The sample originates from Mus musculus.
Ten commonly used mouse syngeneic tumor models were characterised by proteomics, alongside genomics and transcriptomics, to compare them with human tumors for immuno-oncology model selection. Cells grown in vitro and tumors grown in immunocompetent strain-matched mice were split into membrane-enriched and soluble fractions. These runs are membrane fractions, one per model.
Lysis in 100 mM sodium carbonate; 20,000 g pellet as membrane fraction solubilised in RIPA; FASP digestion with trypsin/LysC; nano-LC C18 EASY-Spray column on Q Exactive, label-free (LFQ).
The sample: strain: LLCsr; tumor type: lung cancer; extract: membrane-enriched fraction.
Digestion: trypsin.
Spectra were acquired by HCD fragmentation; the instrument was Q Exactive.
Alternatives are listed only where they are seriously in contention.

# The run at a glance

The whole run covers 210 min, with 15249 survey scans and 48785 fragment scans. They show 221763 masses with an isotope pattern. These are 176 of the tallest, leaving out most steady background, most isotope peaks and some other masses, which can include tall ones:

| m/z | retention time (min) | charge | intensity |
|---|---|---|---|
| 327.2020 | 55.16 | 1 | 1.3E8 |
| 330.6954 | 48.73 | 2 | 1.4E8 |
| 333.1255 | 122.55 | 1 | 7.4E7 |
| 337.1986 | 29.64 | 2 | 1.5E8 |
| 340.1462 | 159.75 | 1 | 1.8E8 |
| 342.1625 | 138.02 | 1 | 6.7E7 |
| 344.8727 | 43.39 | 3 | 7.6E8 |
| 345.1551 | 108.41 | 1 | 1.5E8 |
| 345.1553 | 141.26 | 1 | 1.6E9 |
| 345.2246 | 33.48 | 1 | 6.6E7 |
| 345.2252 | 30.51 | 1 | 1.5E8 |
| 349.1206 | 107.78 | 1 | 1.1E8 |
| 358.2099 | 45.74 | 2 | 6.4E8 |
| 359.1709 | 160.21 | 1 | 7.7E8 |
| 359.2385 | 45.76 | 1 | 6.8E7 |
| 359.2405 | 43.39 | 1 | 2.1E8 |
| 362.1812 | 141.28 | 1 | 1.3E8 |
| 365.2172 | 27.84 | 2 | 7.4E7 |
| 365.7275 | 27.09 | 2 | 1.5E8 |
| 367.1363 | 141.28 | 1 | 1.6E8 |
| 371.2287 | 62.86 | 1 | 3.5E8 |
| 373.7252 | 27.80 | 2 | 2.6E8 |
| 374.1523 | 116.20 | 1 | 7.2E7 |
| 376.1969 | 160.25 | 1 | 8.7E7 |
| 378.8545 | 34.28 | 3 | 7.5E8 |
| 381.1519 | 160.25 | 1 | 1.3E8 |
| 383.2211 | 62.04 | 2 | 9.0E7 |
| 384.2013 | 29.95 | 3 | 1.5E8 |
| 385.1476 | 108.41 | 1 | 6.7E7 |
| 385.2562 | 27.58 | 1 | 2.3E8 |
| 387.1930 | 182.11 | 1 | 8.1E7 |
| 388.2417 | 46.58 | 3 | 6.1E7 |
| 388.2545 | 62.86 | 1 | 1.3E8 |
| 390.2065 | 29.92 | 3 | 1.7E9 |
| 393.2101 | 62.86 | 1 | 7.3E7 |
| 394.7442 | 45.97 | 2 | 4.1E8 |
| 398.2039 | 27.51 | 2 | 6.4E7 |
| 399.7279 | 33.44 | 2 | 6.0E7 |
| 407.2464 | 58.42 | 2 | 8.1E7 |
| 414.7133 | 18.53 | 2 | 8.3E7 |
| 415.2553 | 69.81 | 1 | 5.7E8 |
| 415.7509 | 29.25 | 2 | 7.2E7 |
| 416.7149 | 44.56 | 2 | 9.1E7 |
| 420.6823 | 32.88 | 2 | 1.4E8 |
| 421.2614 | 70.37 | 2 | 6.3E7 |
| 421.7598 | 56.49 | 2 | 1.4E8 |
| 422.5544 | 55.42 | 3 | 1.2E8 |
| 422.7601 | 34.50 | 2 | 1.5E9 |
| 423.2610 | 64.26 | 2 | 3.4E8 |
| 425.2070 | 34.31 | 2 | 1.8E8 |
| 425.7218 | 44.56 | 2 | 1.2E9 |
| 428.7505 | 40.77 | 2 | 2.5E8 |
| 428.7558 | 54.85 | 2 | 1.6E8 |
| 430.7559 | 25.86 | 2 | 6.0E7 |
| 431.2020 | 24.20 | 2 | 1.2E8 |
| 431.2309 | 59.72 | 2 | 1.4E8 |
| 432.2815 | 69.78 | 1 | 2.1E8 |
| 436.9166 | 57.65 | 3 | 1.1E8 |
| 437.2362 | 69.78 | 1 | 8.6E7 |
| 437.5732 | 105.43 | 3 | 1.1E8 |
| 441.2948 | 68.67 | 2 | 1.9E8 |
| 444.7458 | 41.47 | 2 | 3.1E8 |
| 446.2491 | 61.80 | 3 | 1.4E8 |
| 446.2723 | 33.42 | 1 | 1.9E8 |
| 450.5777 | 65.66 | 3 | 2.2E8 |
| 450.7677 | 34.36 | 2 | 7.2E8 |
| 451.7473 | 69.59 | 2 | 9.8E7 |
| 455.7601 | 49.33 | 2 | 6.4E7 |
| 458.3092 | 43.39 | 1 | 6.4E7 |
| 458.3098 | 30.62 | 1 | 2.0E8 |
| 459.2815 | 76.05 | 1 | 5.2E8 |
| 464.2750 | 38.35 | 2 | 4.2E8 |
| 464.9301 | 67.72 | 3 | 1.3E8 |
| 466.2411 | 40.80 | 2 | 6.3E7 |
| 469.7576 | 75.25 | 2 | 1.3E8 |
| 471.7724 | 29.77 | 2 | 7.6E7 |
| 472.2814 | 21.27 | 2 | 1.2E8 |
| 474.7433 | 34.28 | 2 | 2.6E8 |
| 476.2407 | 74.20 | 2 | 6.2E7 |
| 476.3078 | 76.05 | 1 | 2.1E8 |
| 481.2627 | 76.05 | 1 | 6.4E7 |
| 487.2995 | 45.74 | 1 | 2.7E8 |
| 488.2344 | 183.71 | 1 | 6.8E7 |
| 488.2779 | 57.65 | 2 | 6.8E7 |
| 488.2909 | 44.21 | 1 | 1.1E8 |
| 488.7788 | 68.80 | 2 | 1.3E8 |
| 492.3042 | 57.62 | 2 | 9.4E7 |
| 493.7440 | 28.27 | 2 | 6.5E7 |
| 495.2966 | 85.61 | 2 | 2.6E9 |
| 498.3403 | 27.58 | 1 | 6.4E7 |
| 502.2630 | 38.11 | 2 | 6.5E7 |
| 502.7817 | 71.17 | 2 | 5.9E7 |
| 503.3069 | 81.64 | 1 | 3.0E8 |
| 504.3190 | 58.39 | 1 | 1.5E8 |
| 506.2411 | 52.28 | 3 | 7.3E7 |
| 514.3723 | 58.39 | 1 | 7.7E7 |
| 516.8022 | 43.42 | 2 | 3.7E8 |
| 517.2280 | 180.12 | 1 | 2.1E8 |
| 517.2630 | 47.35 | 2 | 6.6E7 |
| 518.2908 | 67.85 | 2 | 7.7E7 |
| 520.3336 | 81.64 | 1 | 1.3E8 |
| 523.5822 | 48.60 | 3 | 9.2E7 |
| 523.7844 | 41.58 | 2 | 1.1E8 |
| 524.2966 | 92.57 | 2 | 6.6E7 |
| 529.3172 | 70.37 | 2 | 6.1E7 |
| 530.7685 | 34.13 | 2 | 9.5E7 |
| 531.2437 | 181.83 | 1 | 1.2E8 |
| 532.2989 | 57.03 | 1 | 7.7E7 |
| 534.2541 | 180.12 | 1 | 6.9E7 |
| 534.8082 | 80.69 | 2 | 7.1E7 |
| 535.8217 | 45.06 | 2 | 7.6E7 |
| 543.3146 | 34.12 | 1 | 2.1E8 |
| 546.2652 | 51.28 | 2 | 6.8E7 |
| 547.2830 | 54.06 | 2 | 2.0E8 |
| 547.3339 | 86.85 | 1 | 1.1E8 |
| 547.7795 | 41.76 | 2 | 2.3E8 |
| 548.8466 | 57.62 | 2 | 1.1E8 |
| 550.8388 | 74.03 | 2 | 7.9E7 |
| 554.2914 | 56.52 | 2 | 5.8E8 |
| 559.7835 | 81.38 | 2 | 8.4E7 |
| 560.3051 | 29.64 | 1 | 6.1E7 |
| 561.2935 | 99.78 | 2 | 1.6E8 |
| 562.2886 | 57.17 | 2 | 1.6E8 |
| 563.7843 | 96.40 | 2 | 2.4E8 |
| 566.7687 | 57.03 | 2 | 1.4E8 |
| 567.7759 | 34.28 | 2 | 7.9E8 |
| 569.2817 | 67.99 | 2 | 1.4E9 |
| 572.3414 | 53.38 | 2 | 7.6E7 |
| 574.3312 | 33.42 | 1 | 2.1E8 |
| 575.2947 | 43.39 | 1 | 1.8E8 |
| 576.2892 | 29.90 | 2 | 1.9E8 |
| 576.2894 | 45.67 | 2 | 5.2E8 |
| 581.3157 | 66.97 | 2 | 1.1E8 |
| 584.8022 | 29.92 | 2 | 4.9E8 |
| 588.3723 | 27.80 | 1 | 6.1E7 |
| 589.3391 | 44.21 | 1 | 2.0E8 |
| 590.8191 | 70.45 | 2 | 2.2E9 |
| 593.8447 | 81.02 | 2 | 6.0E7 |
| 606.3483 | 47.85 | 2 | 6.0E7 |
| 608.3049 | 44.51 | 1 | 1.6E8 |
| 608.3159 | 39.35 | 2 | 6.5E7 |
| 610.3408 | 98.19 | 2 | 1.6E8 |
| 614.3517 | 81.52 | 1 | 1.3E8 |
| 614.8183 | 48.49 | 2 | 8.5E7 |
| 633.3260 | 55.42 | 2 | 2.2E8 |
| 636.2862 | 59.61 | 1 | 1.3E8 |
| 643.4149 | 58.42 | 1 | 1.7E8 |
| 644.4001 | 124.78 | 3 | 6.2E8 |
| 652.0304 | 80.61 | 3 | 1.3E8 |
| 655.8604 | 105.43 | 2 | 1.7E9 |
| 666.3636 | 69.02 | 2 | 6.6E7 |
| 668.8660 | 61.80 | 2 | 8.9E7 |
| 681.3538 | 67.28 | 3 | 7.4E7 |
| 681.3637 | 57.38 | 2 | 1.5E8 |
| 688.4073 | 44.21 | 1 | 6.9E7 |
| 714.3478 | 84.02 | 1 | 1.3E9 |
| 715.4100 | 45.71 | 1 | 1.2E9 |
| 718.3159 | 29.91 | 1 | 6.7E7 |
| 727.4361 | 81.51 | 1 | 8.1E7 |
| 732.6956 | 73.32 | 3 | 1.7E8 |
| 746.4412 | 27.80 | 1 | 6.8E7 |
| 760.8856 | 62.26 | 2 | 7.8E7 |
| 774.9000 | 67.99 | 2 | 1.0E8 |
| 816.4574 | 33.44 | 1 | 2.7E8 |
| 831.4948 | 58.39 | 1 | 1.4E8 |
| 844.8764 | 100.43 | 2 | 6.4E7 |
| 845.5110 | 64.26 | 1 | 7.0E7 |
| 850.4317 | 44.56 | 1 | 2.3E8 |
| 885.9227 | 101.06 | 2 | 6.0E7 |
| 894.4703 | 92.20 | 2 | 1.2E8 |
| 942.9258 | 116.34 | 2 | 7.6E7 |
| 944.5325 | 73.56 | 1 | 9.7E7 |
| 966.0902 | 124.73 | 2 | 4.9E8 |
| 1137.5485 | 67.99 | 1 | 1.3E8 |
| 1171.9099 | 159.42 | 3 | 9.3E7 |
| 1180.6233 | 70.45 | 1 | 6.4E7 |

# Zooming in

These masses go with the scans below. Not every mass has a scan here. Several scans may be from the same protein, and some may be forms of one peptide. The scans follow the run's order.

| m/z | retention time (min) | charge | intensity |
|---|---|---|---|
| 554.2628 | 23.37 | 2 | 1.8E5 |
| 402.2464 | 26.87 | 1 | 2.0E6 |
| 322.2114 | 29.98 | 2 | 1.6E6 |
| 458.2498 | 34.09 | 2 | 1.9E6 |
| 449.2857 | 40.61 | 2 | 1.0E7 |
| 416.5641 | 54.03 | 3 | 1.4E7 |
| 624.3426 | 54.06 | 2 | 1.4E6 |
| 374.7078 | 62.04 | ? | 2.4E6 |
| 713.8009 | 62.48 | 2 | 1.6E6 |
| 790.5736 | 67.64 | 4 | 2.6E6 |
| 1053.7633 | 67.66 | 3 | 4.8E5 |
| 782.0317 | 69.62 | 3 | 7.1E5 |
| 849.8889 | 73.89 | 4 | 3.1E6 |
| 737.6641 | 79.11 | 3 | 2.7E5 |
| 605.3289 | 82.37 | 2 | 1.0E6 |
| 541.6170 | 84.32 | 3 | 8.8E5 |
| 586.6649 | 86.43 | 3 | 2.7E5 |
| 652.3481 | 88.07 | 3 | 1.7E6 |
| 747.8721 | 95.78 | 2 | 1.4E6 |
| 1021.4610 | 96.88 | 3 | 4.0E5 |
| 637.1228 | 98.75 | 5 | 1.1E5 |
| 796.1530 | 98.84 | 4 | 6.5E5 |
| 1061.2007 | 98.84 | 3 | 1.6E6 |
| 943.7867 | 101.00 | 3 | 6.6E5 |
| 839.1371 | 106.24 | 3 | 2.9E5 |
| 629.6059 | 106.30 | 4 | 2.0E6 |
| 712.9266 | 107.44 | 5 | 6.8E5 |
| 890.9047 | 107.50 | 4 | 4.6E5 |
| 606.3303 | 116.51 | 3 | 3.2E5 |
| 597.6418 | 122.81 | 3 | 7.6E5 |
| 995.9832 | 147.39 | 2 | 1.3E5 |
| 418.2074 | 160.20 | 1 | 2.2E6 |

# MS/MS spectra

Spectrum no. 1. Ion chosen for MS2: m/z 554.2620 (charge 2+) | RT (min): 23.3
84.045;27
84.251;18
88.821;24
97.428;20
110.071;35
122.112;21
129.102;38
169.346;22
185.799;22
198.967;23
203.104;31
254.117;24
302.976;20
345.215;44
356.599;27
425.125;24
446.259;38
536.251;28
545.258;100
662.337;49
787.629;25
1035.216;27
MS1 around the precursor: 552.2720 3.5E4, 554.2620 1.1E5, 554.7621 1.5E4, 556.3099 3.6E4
Top hit: QSTESETPTK
Posterior probability: 0.90
Explained peaks:
545.258: precursor-H2O++
662.337: y6+
345.215: y3+
129.102: y1-H2O+
446.259: y4+
84.045: immonium E-H2O

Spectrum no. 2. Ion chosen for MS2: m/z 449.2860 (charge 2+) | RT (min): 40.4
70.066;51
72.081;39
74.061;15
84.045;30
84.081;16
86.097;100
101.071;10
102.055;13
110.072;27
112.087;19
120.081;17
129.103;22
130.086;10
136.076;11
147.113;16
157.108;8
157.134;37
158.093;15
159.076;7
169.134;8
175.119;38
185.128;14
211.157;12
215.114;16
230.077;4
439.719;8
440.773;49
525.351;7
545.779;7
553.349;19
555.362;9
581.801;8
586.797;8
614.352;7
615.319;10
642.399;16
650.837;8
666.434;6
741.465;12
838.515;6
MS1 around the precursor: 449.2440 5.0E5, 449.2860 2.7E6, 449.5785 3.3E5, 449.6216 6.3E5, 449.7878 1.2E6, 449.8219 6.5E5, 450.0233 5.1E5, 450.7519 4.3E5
Top hit: RVSPLIGR
Posterior probability: 0.99
Explained peaks:
86.097: immonium L/I
70.066: immonium P
440.773: precursor-NH3++
72.081: immonium V
175.119: y1+
112.087: immonium R-NH3
553.349: b5+
642.399: y6+
215.114: y2-NH3+
158.093: y1-NH3+
741.465: y7+
555.362: y5+
157.108: y1-H2O+
525.351: a5+
666.434: b6+

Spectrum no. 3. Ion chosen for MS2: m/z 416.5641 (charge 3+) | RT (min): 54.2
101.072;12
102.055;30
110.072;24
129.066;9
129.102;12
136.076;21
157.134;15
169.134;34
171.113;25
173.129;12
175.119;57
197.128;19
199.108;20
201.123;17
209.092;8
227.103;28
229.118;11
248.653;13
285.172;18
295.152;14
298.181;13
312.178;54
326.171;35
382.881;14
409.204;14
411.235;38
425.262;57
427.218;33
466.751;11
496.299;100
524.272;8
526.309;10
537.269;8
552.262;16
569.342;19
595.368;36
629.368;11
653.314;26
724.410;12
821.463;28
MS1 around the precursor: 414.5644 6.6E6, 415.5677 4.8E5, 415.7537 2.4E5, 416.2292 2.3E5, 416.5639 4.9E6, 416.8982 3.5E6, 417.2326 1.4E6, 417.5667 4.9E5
Top hit: TPVEPEVAIHR
Posterior probability: 0.99
Explained peaks:
496.299: y4+
175.119: y1+
425.262: y3+
312.178: y2+
411.235: y7++
595.368: y5+
326.171: internal-PVE
169.134: internal-PV-CO
427.218: b4+
102.055: immonium E
227.103: internal-EP
821.463: y7+
653.314: b6+
171.113: a2+
110.072: immonium H
199.108: b2+
197.128: internal-PV
201.123: internal-VE-CO
295.152: y2-NH3+
382.881: y10+++
409.204: b4-H2O+
248.653: y4++
724.410: y6+
466.751: y8-H2O++
229.118: internal-VE
209.092: internal-EP-H2O
524.272: b5+

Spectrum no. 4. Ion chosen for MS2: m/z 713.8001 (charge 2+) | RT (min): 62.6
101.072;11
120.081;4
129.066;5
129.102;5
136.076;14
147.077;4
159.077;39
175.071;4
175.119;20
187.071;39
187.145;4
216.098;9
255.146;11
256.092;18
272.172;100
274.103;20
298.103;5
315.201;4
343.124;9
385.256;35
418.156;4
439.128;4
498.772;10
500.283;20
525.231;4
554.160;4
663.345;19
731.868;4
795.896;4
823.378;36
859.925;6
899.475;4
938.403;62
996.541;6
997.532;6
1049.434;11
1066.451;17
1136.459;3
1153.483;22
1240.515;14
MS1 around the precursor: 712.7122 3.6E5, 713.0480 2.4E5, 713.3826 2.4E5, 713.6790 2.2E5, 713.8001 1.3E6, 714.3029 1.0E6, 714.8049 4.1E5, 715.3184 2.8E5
Top hit: DASSQDC(+57.02)YDIPR
Posterior probability: 0.99
Explained peaks:
272.172: y2+
938.403: y7+
187.071: b2+
159.077: a2+
823.378: y6+
385.256: y3+
1153.483: y9+
500.283: y4+
274.103: b3+
175.119: y1+
663.345: y5+
256.092: b3-H2O+
1066.451: y8+
136.076: immonium Y
1240.515: y10+
255.146: y2-NH3+
1049.434: y8-NH3+
101.072: immonium Q
216.098: internal-SQ
343.124: b4-H2O+
439.128: internal-DC(+57.02)Y
175.071: internal-SS
147.077: internal-SS-CO
418.156: internal-SSQD
1136.459: y9-NH3+

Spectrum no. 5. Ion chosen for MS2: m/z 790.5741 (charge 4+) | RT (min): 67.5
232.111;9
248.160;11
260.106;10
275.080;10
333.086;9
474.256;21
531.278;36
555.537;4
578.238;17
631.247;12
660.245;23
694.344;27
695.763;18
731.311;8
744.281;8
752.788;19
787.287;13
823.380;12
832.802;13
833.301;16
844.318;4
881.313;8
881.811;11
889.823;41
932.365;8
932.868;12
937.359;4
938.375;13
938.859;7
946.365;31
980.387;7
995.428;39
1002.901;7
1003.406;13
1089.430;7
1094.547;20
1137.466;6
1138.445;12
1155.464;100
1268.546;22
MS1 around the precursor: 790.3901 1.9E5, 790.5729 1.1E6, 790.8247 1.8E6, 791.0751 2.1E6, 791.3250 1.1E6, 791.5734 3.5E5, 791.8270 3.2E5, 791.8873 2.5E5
Top hit: KDKEDDGGEDDDANC(+57.02)NLIC(+57.02)GDEYGPETK
Posterior probability: 0.99
Explained peaks:
1155.464: y10+
889.823: b16++
995.428: y9+
531.278: y5+
946.365: b17++
694.344: y6+
660.245: b12++
1268.546: y11+
474.256: y4+
752.788: b14++
695.763: b13++
578.238: y10++
833.301: b15++ iso1
832.802: b15++
1003.406: b18++ iso1
823.380: y7+
631.247: b17+++
1138.445: y10-NH3+
248.160: y2+
881.811: b16-NH3++ iso1
275.080: internal-NC(+57.02)
333.086: internal-C(+57.02)GD
881.313: b16-NH3++
731.311: b6+
744.281: b14-NH3++
1089.430: b10+
1002.901: b18++
1137.466: y10-H2O+
555.537: b15+++
937.359: b17-H2O++

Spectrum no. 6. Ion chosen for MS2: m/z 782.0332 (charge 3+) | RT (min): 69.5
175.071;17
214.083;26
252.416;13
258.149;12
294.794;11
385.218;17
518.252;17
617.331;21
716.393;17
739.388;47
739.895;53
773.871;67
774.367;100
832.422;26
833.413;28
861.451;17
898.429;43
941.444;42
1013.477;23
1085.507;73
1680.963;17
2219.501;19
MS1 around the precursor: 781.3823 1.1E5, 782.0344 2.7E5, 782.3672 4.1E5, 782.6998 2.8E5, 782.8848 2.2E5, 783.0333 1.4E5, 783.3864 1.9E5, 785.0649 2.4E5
Top hit: SSGSGSSMADERVDYVVVDQQK
Posterior probability: 0.90
Explained peaks:
1085.507: y20++
739.895: y12++ iso1
739.388: y12++
941.444: y16++
832.422: y14++
214.083: b3-H2O+
1013.477: y18++
617.331: y5+
518.252: y4+
716.393: y6+
175.071: b2+
385.218: y3-H2O+
258.149: y2-NH3+

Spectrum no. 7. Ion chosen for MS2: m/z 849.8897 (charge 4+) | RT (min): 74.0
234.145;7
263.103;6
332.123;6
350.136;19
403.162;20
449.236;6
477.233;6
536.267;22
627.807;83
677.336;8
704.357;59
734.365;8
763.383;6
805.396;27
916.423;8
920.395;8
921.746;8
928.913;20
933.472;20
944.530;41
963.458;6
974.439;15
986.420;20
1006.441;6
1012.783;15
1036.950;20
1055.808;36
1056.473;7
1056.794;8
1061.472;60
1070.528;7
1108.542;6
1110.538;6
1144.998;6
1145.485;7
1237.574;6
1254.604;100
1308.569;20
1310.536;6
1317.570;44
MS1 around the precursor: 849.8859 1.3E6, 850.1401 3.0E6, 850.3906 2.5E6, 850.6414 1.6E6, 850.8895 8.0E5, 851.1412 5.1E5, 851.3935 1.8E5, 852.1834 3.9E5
Top hit: TLFDSAKPTFSETDC(+57.02)NDNVPSHQTPASSQSK
Posterior probability: 0.99
Explained peaks:
1254.604: y12+
627.807: y12++
1061.472: y29+++
704.357: y7+
1317.570: y24++
805.396: y8+
536.267: y5+
986.420: y18++
1036.950: y19++
933.472: y9+
928.913: y17++
1308.569: y24-H2O++
350.136: internal-FDS
920.395: y17-NH3++
677.336: y13++
734.365: y14++
1070.528: y10+
234.145: y2+
477.233: b4+
263.103: internal-FD
449.236: y4+
332.123: internal-FDS-H2O
1237.574: y12-NH3+
1144.998: y21++

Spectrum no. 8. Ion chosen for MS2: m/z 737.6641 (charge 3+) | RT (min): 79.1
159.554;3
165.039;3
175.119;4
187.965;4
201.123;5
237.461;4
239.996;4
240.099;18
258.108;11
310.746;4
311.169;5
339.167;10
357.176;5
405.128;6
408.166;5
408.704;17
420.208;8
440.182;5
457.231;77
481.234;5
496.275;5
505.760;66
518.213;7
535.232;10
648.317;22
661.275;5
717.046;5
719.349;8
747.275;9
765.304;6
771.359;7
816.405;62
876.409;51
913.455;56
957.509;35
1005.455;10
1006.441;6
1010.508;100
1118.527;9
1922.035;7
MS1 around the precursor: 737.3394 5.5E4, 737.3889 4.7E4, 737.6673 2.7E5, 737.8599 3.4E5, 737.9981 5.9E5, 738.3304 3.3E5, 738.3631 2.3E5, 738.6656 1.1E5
Top hit: TASDTDSSYC(+57.02)IPPPAGMTPSR
Posterior probability: 0.90
Explained peaks:
1010.508: y10+
457.231: y9++
505.760: y10++
816.405: y8+
913.455: y9+
648.317: y6+
408.704: y8++
747.275: b8-H2O+
719.349: y7+
175.119: y1+

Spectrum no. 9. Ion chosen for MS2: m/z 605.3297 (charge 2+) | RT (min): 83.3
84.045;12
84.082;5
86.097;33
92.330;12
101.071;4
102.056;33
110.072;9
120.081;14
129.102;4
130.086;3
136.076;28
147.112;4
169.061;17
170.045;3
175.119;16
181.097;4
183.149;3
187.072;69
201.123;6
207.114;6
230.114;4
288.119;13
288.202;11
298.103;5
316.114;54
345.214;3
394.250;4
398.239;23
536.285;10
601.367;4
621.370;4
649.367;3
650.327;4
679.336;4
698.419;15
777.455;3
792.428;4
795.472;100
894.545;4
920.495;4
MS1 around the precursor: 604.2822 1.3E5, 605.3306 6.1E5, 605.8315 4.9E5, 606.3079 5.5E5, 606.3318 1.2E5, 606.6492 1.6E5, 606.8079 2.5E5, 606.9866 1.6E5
Top hit: (+42.01)-SGEVPPNINIK
Posterior probability: 0.99
Explained peaks:
795.472: y7+
187.072: b2+
316.114: b3+
86.097: immonium L/I
102.056: a1+
398.239: y7++
169.061: b2-H2O+
698.419: y6+
288.119: a3+
84.045: immonium E-H2O
536.285: internal-PPNIN
298.103: b3-H2O+
84.082: immonium K-NH3
129.102: y1-H2O+
147.112: y1+
894.545: y8+
601.367: y5+
649.367: internal-PPNINI
130.086: y1-NH3+

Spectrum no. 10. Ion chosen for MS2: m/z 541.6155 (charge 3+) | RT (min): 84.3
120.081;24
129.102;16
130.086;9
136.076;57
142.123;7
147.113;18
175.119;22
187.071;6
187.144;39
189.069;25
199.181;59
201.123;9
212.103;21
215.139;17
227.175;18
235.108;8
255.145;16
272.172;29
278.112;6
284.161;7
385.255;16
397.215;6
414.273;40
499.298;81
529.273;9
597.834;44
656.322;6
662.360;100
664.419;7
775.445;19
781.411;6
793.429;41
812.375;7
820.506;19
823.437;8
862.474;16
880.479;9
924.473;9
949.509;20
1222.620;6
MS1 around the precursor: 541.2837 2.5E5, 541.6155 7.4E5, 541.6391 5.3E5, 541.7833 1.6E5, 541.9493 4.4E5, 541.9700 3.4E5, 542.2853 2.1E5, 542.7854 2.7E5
Top hit: LTSVSGESSLYNLPR
Posterior probability: 0.90
Explained peaks:
662.360: y5+
499.298: y4+
136.076: immonium Y
187.144: a2+
272.172: y2+
175.119: y1+
949.509: y8+
775.445: y6+
215.139: b2+
385.255: y3+
255.145: y2-NH3+
862.474: y7+
201.123: internal-SL
284.161: b3-H2O+
187.071: internal-GE
656.322: b7-H2O+
278.112: internal-YN

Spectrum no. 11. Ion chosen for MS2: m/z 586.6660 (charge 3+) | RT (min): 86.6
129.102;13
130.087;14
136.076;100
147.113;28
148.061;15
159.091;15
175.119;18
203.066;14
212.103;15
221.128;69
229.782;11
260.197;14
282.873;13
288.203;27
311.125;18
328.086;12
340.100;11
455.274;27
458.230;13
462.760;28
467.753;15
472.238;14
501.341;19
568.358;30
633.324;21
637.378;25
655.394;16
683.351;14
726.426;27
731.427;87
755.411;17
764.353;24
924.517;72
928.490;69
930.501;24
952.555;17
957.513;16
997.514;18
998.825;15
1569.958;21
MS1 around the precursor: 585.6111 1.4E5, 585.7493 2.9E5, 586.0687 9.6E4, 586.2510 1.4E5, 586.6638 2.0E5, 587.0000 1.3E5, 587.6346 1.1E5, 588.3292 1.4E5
Top hit: RLQGLSASDVTEQIIK
Posterior probability: 0.99
Explained peaks:
731.427: y6+
928.490: b9+
568.358: b5+
147.113: y1+
726.426: b7+
455.274: b4+
637.378: b6-H2O+
501.341: y4+
655.394: b6+
260.197: y2+
472.238: internal-TEQI
130.087: y1-NH3+
129.102: y1-H2O+

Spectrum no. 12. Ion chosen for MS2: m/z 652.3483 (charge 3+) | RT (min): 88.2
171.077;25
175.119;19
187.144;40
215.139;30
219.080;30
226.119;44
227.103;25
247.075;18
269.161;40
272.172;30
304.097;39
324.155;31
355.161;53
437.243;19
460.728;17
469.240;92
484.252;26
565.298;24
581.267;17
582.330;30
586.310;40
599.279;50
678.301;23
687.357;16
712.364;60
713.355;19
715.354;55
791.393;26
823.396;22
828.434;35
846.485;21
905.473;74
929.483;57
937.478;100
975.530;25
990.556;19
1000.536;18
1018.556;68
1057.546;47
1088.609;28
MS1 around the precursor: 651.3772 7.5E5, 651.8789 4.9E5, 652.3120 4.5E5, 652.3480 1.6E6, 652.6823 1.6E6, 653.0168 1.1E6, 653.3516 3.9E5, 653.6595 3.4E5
Top hit: KVPEQPPELPQLDSQHL
Posterior probability: 0.90
Explained peaks:
937.478: y8+
469.240: y8++
905.473: b8+
1018.556: b9+
712.364: y6+
355.161: internal-PEQ
599.279: y5+
226.119: internal-QP
269.161: y2+
324.155: internal-PPE
582.330: b5+
484.252: y4+
227.103: internal-PE
565.298: b5-NH3+
823.396: y7-NH3+
437.243: b4-NH3+
990.556: a9+
460.728: y8-NH3++
581.267: y5-H2O+
687.357: y12++

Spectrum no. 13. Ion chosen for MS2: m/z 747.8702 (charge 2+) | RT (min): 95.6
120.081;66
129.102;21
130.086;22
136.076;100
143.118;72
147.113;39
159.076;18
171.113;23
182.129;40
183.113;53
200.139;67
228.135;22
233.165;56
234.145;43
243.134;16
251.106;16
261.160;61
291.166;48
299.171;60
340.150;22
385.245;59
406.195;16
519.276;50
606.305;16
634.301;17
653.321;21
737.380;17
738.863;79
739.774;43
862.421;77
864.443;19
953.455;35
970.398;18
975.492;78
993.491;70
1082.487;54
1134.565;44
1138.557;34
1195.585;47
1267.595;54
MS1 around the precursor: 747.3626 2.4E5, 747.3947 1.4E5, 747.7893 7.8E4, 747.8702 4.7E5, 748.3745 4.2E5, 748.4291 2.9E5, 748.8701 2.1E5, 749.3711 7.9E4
Top hit: QVEYLDLDLDSGK
Posterior probability: 0.99
Explained peaks:
136.076: immonium Y
738.863: precursor-H2O++
975.492: y9+
862.421: y8+
200.139: a2+
1267.595: y11+
519.276: y5+
291.166: y3+
147.113: y1+
1138.557: y10+
340.150: b3-NH3+
130.086: y1-NH3+
228.135: b2+
129.102: y1-H2O+
634.301: y6+
406.195: y4+

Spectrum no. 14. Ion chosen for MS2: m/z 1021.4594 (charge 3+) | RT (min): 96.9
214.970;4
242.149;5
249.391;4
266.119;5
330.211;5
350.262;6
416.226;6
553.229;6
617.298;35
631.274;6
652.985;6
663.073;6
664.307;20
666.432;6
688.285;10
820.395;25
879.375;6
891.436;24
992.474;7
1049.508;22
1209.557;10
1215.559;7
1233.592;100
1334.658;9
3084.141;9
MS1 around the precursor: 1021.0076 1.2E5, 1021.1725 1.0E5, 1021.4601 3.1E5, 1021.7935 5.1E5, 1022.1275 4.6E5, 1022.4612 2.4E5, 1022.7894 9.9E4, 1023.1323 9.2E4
Top hit: ESPSSTEADGELYTFNTPSGTAGVETQMR
Posterior probability: 0.90
Explained peaks:
1233.592: y12+
617.298: y12++
820.395: y7+
891.436: y8+
1049.508: y10+
664.307: y5+
992.474: y9+

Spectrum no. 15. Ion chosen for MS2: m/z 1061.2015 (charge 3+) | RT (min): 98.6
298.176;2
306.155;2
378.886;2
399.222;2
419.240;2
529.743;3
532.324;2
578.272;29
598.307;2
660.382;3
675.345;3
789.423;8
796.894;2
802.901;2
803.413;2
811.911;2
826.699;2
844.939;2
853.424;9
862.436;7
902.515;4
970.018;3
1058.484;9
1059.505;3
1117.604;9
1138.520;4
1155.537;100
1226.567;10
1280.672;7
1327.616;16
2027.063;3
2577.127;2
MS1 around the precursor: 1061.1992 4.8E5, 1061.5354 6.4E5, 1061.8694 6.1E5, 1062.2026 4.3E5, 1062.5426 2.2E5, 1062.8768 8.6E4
Top hit: PAHILQEISGAYSATTTITAPPSGGQQNGGEK
Posterior probability: 0.90
Explained peaks:
1155.537: y12+
578.272: y12++
1327.616: y14+
1226.567: y13+
1058.484: y11+
1117.604: b11+
789.423: b7+
1280.672: b12+
862.436: b17-H2O++
902.515: b8+
1138.520: y12-NH3+
1059.505: y22-H2O++
660.382: b6+
529.743: y11++
675.345: b13-H2O++
811.911: b16-H2O++
306.155: b3+
419.240: b4+
532.324: b5+

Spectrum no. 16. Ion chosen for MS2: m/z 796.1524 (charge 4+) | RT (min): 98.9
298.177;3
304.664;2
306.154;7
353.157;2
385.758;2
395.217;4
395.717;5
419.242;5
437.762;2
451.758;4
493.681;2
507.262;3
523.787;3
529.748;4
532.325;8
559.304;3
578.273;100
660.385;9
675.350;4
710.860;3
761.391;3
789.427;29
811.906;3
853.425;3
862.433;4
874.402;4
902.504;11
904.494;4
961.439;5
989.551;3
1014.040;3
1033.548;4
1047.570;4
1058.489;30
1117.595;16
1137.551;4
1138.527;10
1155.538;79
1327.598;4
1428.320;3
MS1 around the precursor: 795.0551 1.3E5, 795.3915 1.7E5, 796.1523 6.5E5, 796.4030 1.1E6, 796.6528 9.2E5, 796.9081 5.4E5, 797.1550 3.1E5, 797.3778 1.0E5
Same neutral mass as scan 15, at another charge and at about the same time. The peaks in common include scan 15's b6+, b7+, b8+, b11+, y11+, y11++, y12+ and y12++.
Top hit: PAHILQEISGAYSATTTITAPPSGGQQNGGEK
Posterior probability: 0.90
Explained peaks:
578.273: y12++
1155.538: y12+
1058.489: y11+
789.427: b7+
1117.595: b11+
902.504: b8+
1138.527: y12-NH3+
660.385: b6+
532.325: b5+
306.154: b3+
419.242: b4+
961.439: y10+
874.402: y9+
395.217: b7++
862.433: b17-H2O++
529.748: y11++
451.758: b8++
675.350: b13-H2O++
811.906: b16-H2O++
523.787: b10++
559.304: b11++
1014.040: b20++
989.551: b9+
761.391: b15-H2O++
710.860: b14-H2O++

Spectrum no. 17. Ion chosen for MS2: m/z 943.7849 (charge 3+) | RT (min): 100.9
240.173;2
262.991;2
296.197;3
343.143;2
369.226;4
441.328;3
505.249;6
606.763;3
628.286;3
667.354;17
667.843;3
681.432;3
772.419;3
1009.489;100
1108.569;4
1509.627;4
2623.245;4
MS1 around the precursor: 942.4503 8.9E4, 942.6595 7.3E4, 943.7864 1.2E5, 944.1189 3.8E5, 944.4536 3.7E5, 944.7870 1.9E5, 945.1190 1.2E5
Top hit: SVLTAGGVSGEELDENYVPMNPNSPPR
Posterior probability: 0.60
Close rivals: something unlisted (confidence 0.40)
Explained peaks:
1009.489: y9+
667.354: y6+
505.249: y9++
1108.569: y10+
369.226: y3+
772.419: b9+
343.143: internal-PMN

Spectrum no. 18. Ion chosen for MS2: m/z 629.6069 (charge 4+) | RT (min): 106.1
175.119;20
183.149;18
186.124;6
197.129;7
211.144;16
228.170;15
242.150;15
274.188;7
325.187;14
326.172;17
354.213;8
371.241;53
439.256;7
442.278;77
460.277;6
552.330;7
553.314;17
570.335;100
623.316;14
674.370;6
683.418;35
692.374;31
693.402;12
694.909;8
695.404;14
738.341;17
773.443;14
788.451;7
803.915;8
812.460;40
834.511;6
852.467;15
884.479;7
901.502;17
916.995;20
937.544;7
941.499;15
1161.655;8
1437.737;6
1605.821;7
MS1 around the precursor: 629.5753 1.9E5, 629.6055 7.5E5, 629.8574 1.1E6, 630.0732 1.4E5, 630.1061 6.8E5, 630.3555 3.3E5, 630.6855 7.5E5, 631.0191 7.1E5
Top hit: VKPAPLDIKPLSEWEELQAPVR
Posterior probability: 0.99
Explained peaks:
570.335: y5+
442.278: y4+
371.241: y3+
812.460: y7+
683.418: y6+
916.995: b16++
175.119: y1+
553.314: y5-NH3+
326.172: internal-PLD
211.144: b2-NH3+
852.467: b15++
228.170: b2+
941.499: y8+
242.150: internal-LQ
354.213: y3-NH3+
694.909: b13++
274.188: y2+
439.256: internal-PLDI
197.129: internal-PV
186.124: y3++
834.511: b8+

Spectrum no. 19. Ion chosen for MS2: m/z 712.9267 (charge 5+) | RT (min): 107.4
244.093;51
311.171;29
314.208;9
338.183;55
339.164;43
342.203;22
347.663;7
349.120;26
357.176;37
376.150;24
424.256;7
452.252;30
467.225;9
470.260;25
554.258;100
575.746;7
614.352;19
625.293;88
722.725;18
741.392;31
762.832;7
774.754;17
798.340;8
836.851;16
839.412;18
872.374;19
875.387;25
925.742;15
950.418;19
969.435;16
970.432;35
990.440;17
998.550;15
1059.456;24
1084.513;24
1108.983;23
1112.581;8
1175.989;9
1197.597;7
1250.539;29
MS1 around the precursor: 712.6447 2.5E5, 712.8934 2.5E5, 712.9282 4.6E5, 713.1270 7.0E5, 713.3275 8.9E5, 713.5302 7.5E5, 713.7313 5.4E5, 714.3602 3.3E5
Top hit: ENILVSMGAVGEGFHNYHHAFPYDYSASEYR
Posterior probability: 0.90
Explained peaks:
554.258: y4+
625.293: y5+
338.183: y2+
244.093: b2+
339.164: b3-H2O+
357.176: b3+
452.252: b4-H2O+
1250.539: y10+
470.260: b4+
875.387: y7+
376.150: internal-PYD
950.418: b25+++
467.225: y3+
347.663: y6-H2O++

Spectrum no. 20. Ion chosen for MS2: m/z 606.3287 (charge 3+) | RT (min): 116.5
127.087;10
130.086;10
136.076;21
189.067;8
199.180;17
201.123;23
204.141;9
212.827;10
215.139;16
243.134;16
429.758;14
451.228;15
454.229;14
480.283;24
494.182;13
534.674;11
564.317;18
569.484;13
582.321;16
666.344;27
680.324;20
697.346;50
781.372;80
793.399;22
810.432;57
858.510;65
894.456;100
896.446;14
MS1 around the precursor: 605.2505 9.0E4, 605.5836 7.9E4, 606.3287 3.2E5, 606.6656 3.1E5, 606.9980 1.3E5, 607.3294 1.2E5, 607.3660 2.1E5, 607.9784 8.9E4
Top hit: DLKPENLILDADGYLK
Posterior probability: 0.90
Explained peaks:
894.456: y8+
781.372: y7+
810.432: b7+
697.346: b6+
666.344: y6+
480.283: y4+
201.123: a2+
793.399: b7-NH3+
136.076: immonium Y
680.324: b6-NH3+
454.229: internal-PENL
130.086: y1-NH3+

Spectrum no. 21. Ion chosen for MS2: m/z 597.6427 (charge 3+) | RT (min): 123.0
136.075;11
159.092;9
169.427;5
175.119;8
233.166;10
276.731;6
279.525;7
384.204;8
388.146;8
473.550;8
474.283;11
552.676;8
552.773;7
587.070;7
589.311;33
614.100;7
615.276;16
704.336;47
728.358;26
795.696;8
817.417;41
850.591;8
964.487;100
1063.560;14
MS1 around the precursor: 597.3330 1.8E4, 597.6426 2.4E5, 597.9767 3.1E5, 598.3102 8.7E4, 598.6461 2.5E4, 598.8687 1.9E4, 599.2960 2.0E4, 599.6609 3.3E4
Top hit: VQSDGQIVFIDDWIR
Posterior probability: 0.99
Explained peaks:
964.487: y7+
704.336: y5+
817.417: y6+
589.311: y4+
728.358: b7+
615.276: b6+
1063.560: y8+
474.283: y3+
159.092: immonium W
388.146: internal-QSDG
175.119: y1+

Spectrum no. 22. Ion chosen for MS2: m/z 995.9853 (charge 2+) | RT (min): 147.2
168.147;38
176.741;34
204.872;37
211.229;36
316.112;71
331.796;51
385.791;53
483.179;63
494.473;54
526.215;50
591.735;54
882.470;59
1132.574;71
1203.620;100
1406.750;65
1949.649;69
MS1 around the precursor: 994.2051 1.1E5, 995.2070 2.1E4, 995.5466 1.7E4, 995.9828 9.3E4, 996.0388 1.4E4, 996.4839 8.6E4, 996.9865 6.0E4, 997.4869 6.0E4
Top hit: EDAVEMLASYGLAYSLMK
Posterior probability: 0.60
Close rivals: something unlisted (confidence 0.40)
Explained peaks:
1203.620: y11+
316.112: b3+
1132.574: y10+
882.470: y8+
526.215: b5-H2O+

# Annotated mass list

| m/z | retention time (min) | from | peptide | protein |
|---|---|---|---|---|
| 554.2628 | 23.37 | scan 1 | QSTESETPTK | Gab1 |
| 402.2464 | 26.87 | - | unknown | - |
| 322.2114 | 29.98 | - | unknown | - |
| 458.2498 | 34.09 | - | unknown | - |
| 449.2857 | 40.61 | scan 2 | RVSPLIGR | Sfxn1 |
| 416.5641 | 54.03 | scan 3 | TPVEPEVAIHR | Rps20 |
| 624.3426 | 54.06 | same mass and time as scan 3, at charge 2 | TPVEPEVAIHR | Rps20 |
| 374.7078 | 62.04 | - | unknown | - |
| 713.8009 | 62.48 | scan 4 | DASSQDC(+57.02)YDIPR | Gab1 |
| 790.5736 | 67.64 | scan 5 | KDKEDDGGEDDDANC(+57.02)NLIC(+57.02)GDEYGPETK | Dhx9 |
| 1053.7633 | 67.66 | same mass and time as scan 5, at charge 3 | KDKEDDGGEDDDANC(+57.02)NLIC(+57.02)GDEYGPETK | Dhx9 |
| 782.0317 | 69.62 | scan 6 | SSGSGSSMADERVDYVVVDQQK | Gab1 |
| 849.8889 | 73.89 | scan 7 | TLFDSAKPTFSETDC(+57.02)NDNVPSHQTPASSQSK | Gab1 |
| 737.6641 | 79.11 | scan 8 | TASDTDSSYC(+57.02)IPPPAGMTPSR | Gab1 |
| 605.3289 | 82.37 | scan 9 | (+42.01)-SGEVPPNINIK | Sfxn1 |
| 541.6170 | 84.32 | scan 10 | LTSVSGESSLYNLPR | Gab1 |
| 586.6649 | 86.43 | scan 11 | RLQGLSASDVTEQIIK | Mbd2 |
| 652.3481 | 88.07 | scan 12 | KVPEQPPELPQLDSQHL | Nucb1 |
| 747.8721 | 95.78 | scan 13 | QVEYLDLDLDSGK | Gab1 |
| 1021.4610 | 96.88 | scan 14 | ESPSSTEADGELYTFNTPSGTAGVETQMR | Gab1 |
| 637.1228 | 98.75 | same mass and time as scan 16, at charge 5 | PAHILQEISGAYSATTTITAPPSGGQQNGGEK | Scd2 |
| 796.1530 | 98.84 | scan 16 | PAHILQEISGAYSATTTITAPPSGGQQNGGEK | Scd2 |
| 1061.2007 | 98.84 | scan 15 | PAHILQEISGAYSATTTITAPPSGGQQNGGEK | Scd2 |
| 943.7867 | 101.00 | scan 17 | SVLTAGGVSGEELDENYVPMNPNSPPR (uncertain) | Gab1, if the peptide is right |
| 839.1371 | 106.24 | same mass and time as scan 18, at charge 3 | VKPAPLDIKPLSEWEELQAPVR | Gab1 |
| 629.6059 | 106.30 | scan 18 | VKPAPLDIKPLSEWEELQAPVR | Gab1 |
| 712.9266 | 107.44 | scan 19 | ENILVSMGAVGEGFHNYHHAFPYDYSASEYR | Scd2 |
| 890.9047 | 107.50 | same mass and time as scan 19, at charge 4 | ENILVSMGAVGEGFHNYHHAFPYDYSASEYR | Scd2 |
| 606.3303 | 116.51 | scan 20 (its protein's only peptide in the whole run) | DLKPENLILDADGYLK | Prkg2 (rests on one peptide) |
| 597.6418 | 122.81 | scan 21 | VQSDGQIVFIDDWIR | Dhx9 |
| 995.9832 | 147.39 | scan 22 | EDAVEMLASYGLAYSLMK (uncertain) | Ankh, if the peptide is right |
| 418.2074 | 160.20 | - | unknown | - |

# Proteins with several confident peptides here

- Scans 1, 4, 6, 7, 8, 10, 13, 14 and 18: 9 peptides of GRB2-associated-binding protein 1 (Gab1, Q9QYY0). These scans cover residues 199-229, 249-263, 273-301, 365-385, 400-411, 530-551, 625-637, 646-667 and 683-692 of its 695 residues. Scan 17 may belong here too.
- Scans 2 and 9: 2 peptides of Sideroflexin-1 (Sfxn1, Q99JR1). These scans cover residues 2-12 and 171-178 of its 322 residues.
- Scans 5 and 21: 2 peptides of ATP-dependent RNA helicase A (Dhx9, O70133). These scans cover residues 596-623 and 1077-1091 of its 1380 residues.
- Scans 15, 16 and 19: 2 peptides of Stearoyl-CoA desaturase 2 (Scd2, P13011). These scans cover residues 2-33 and 283-313 of its 358 residues.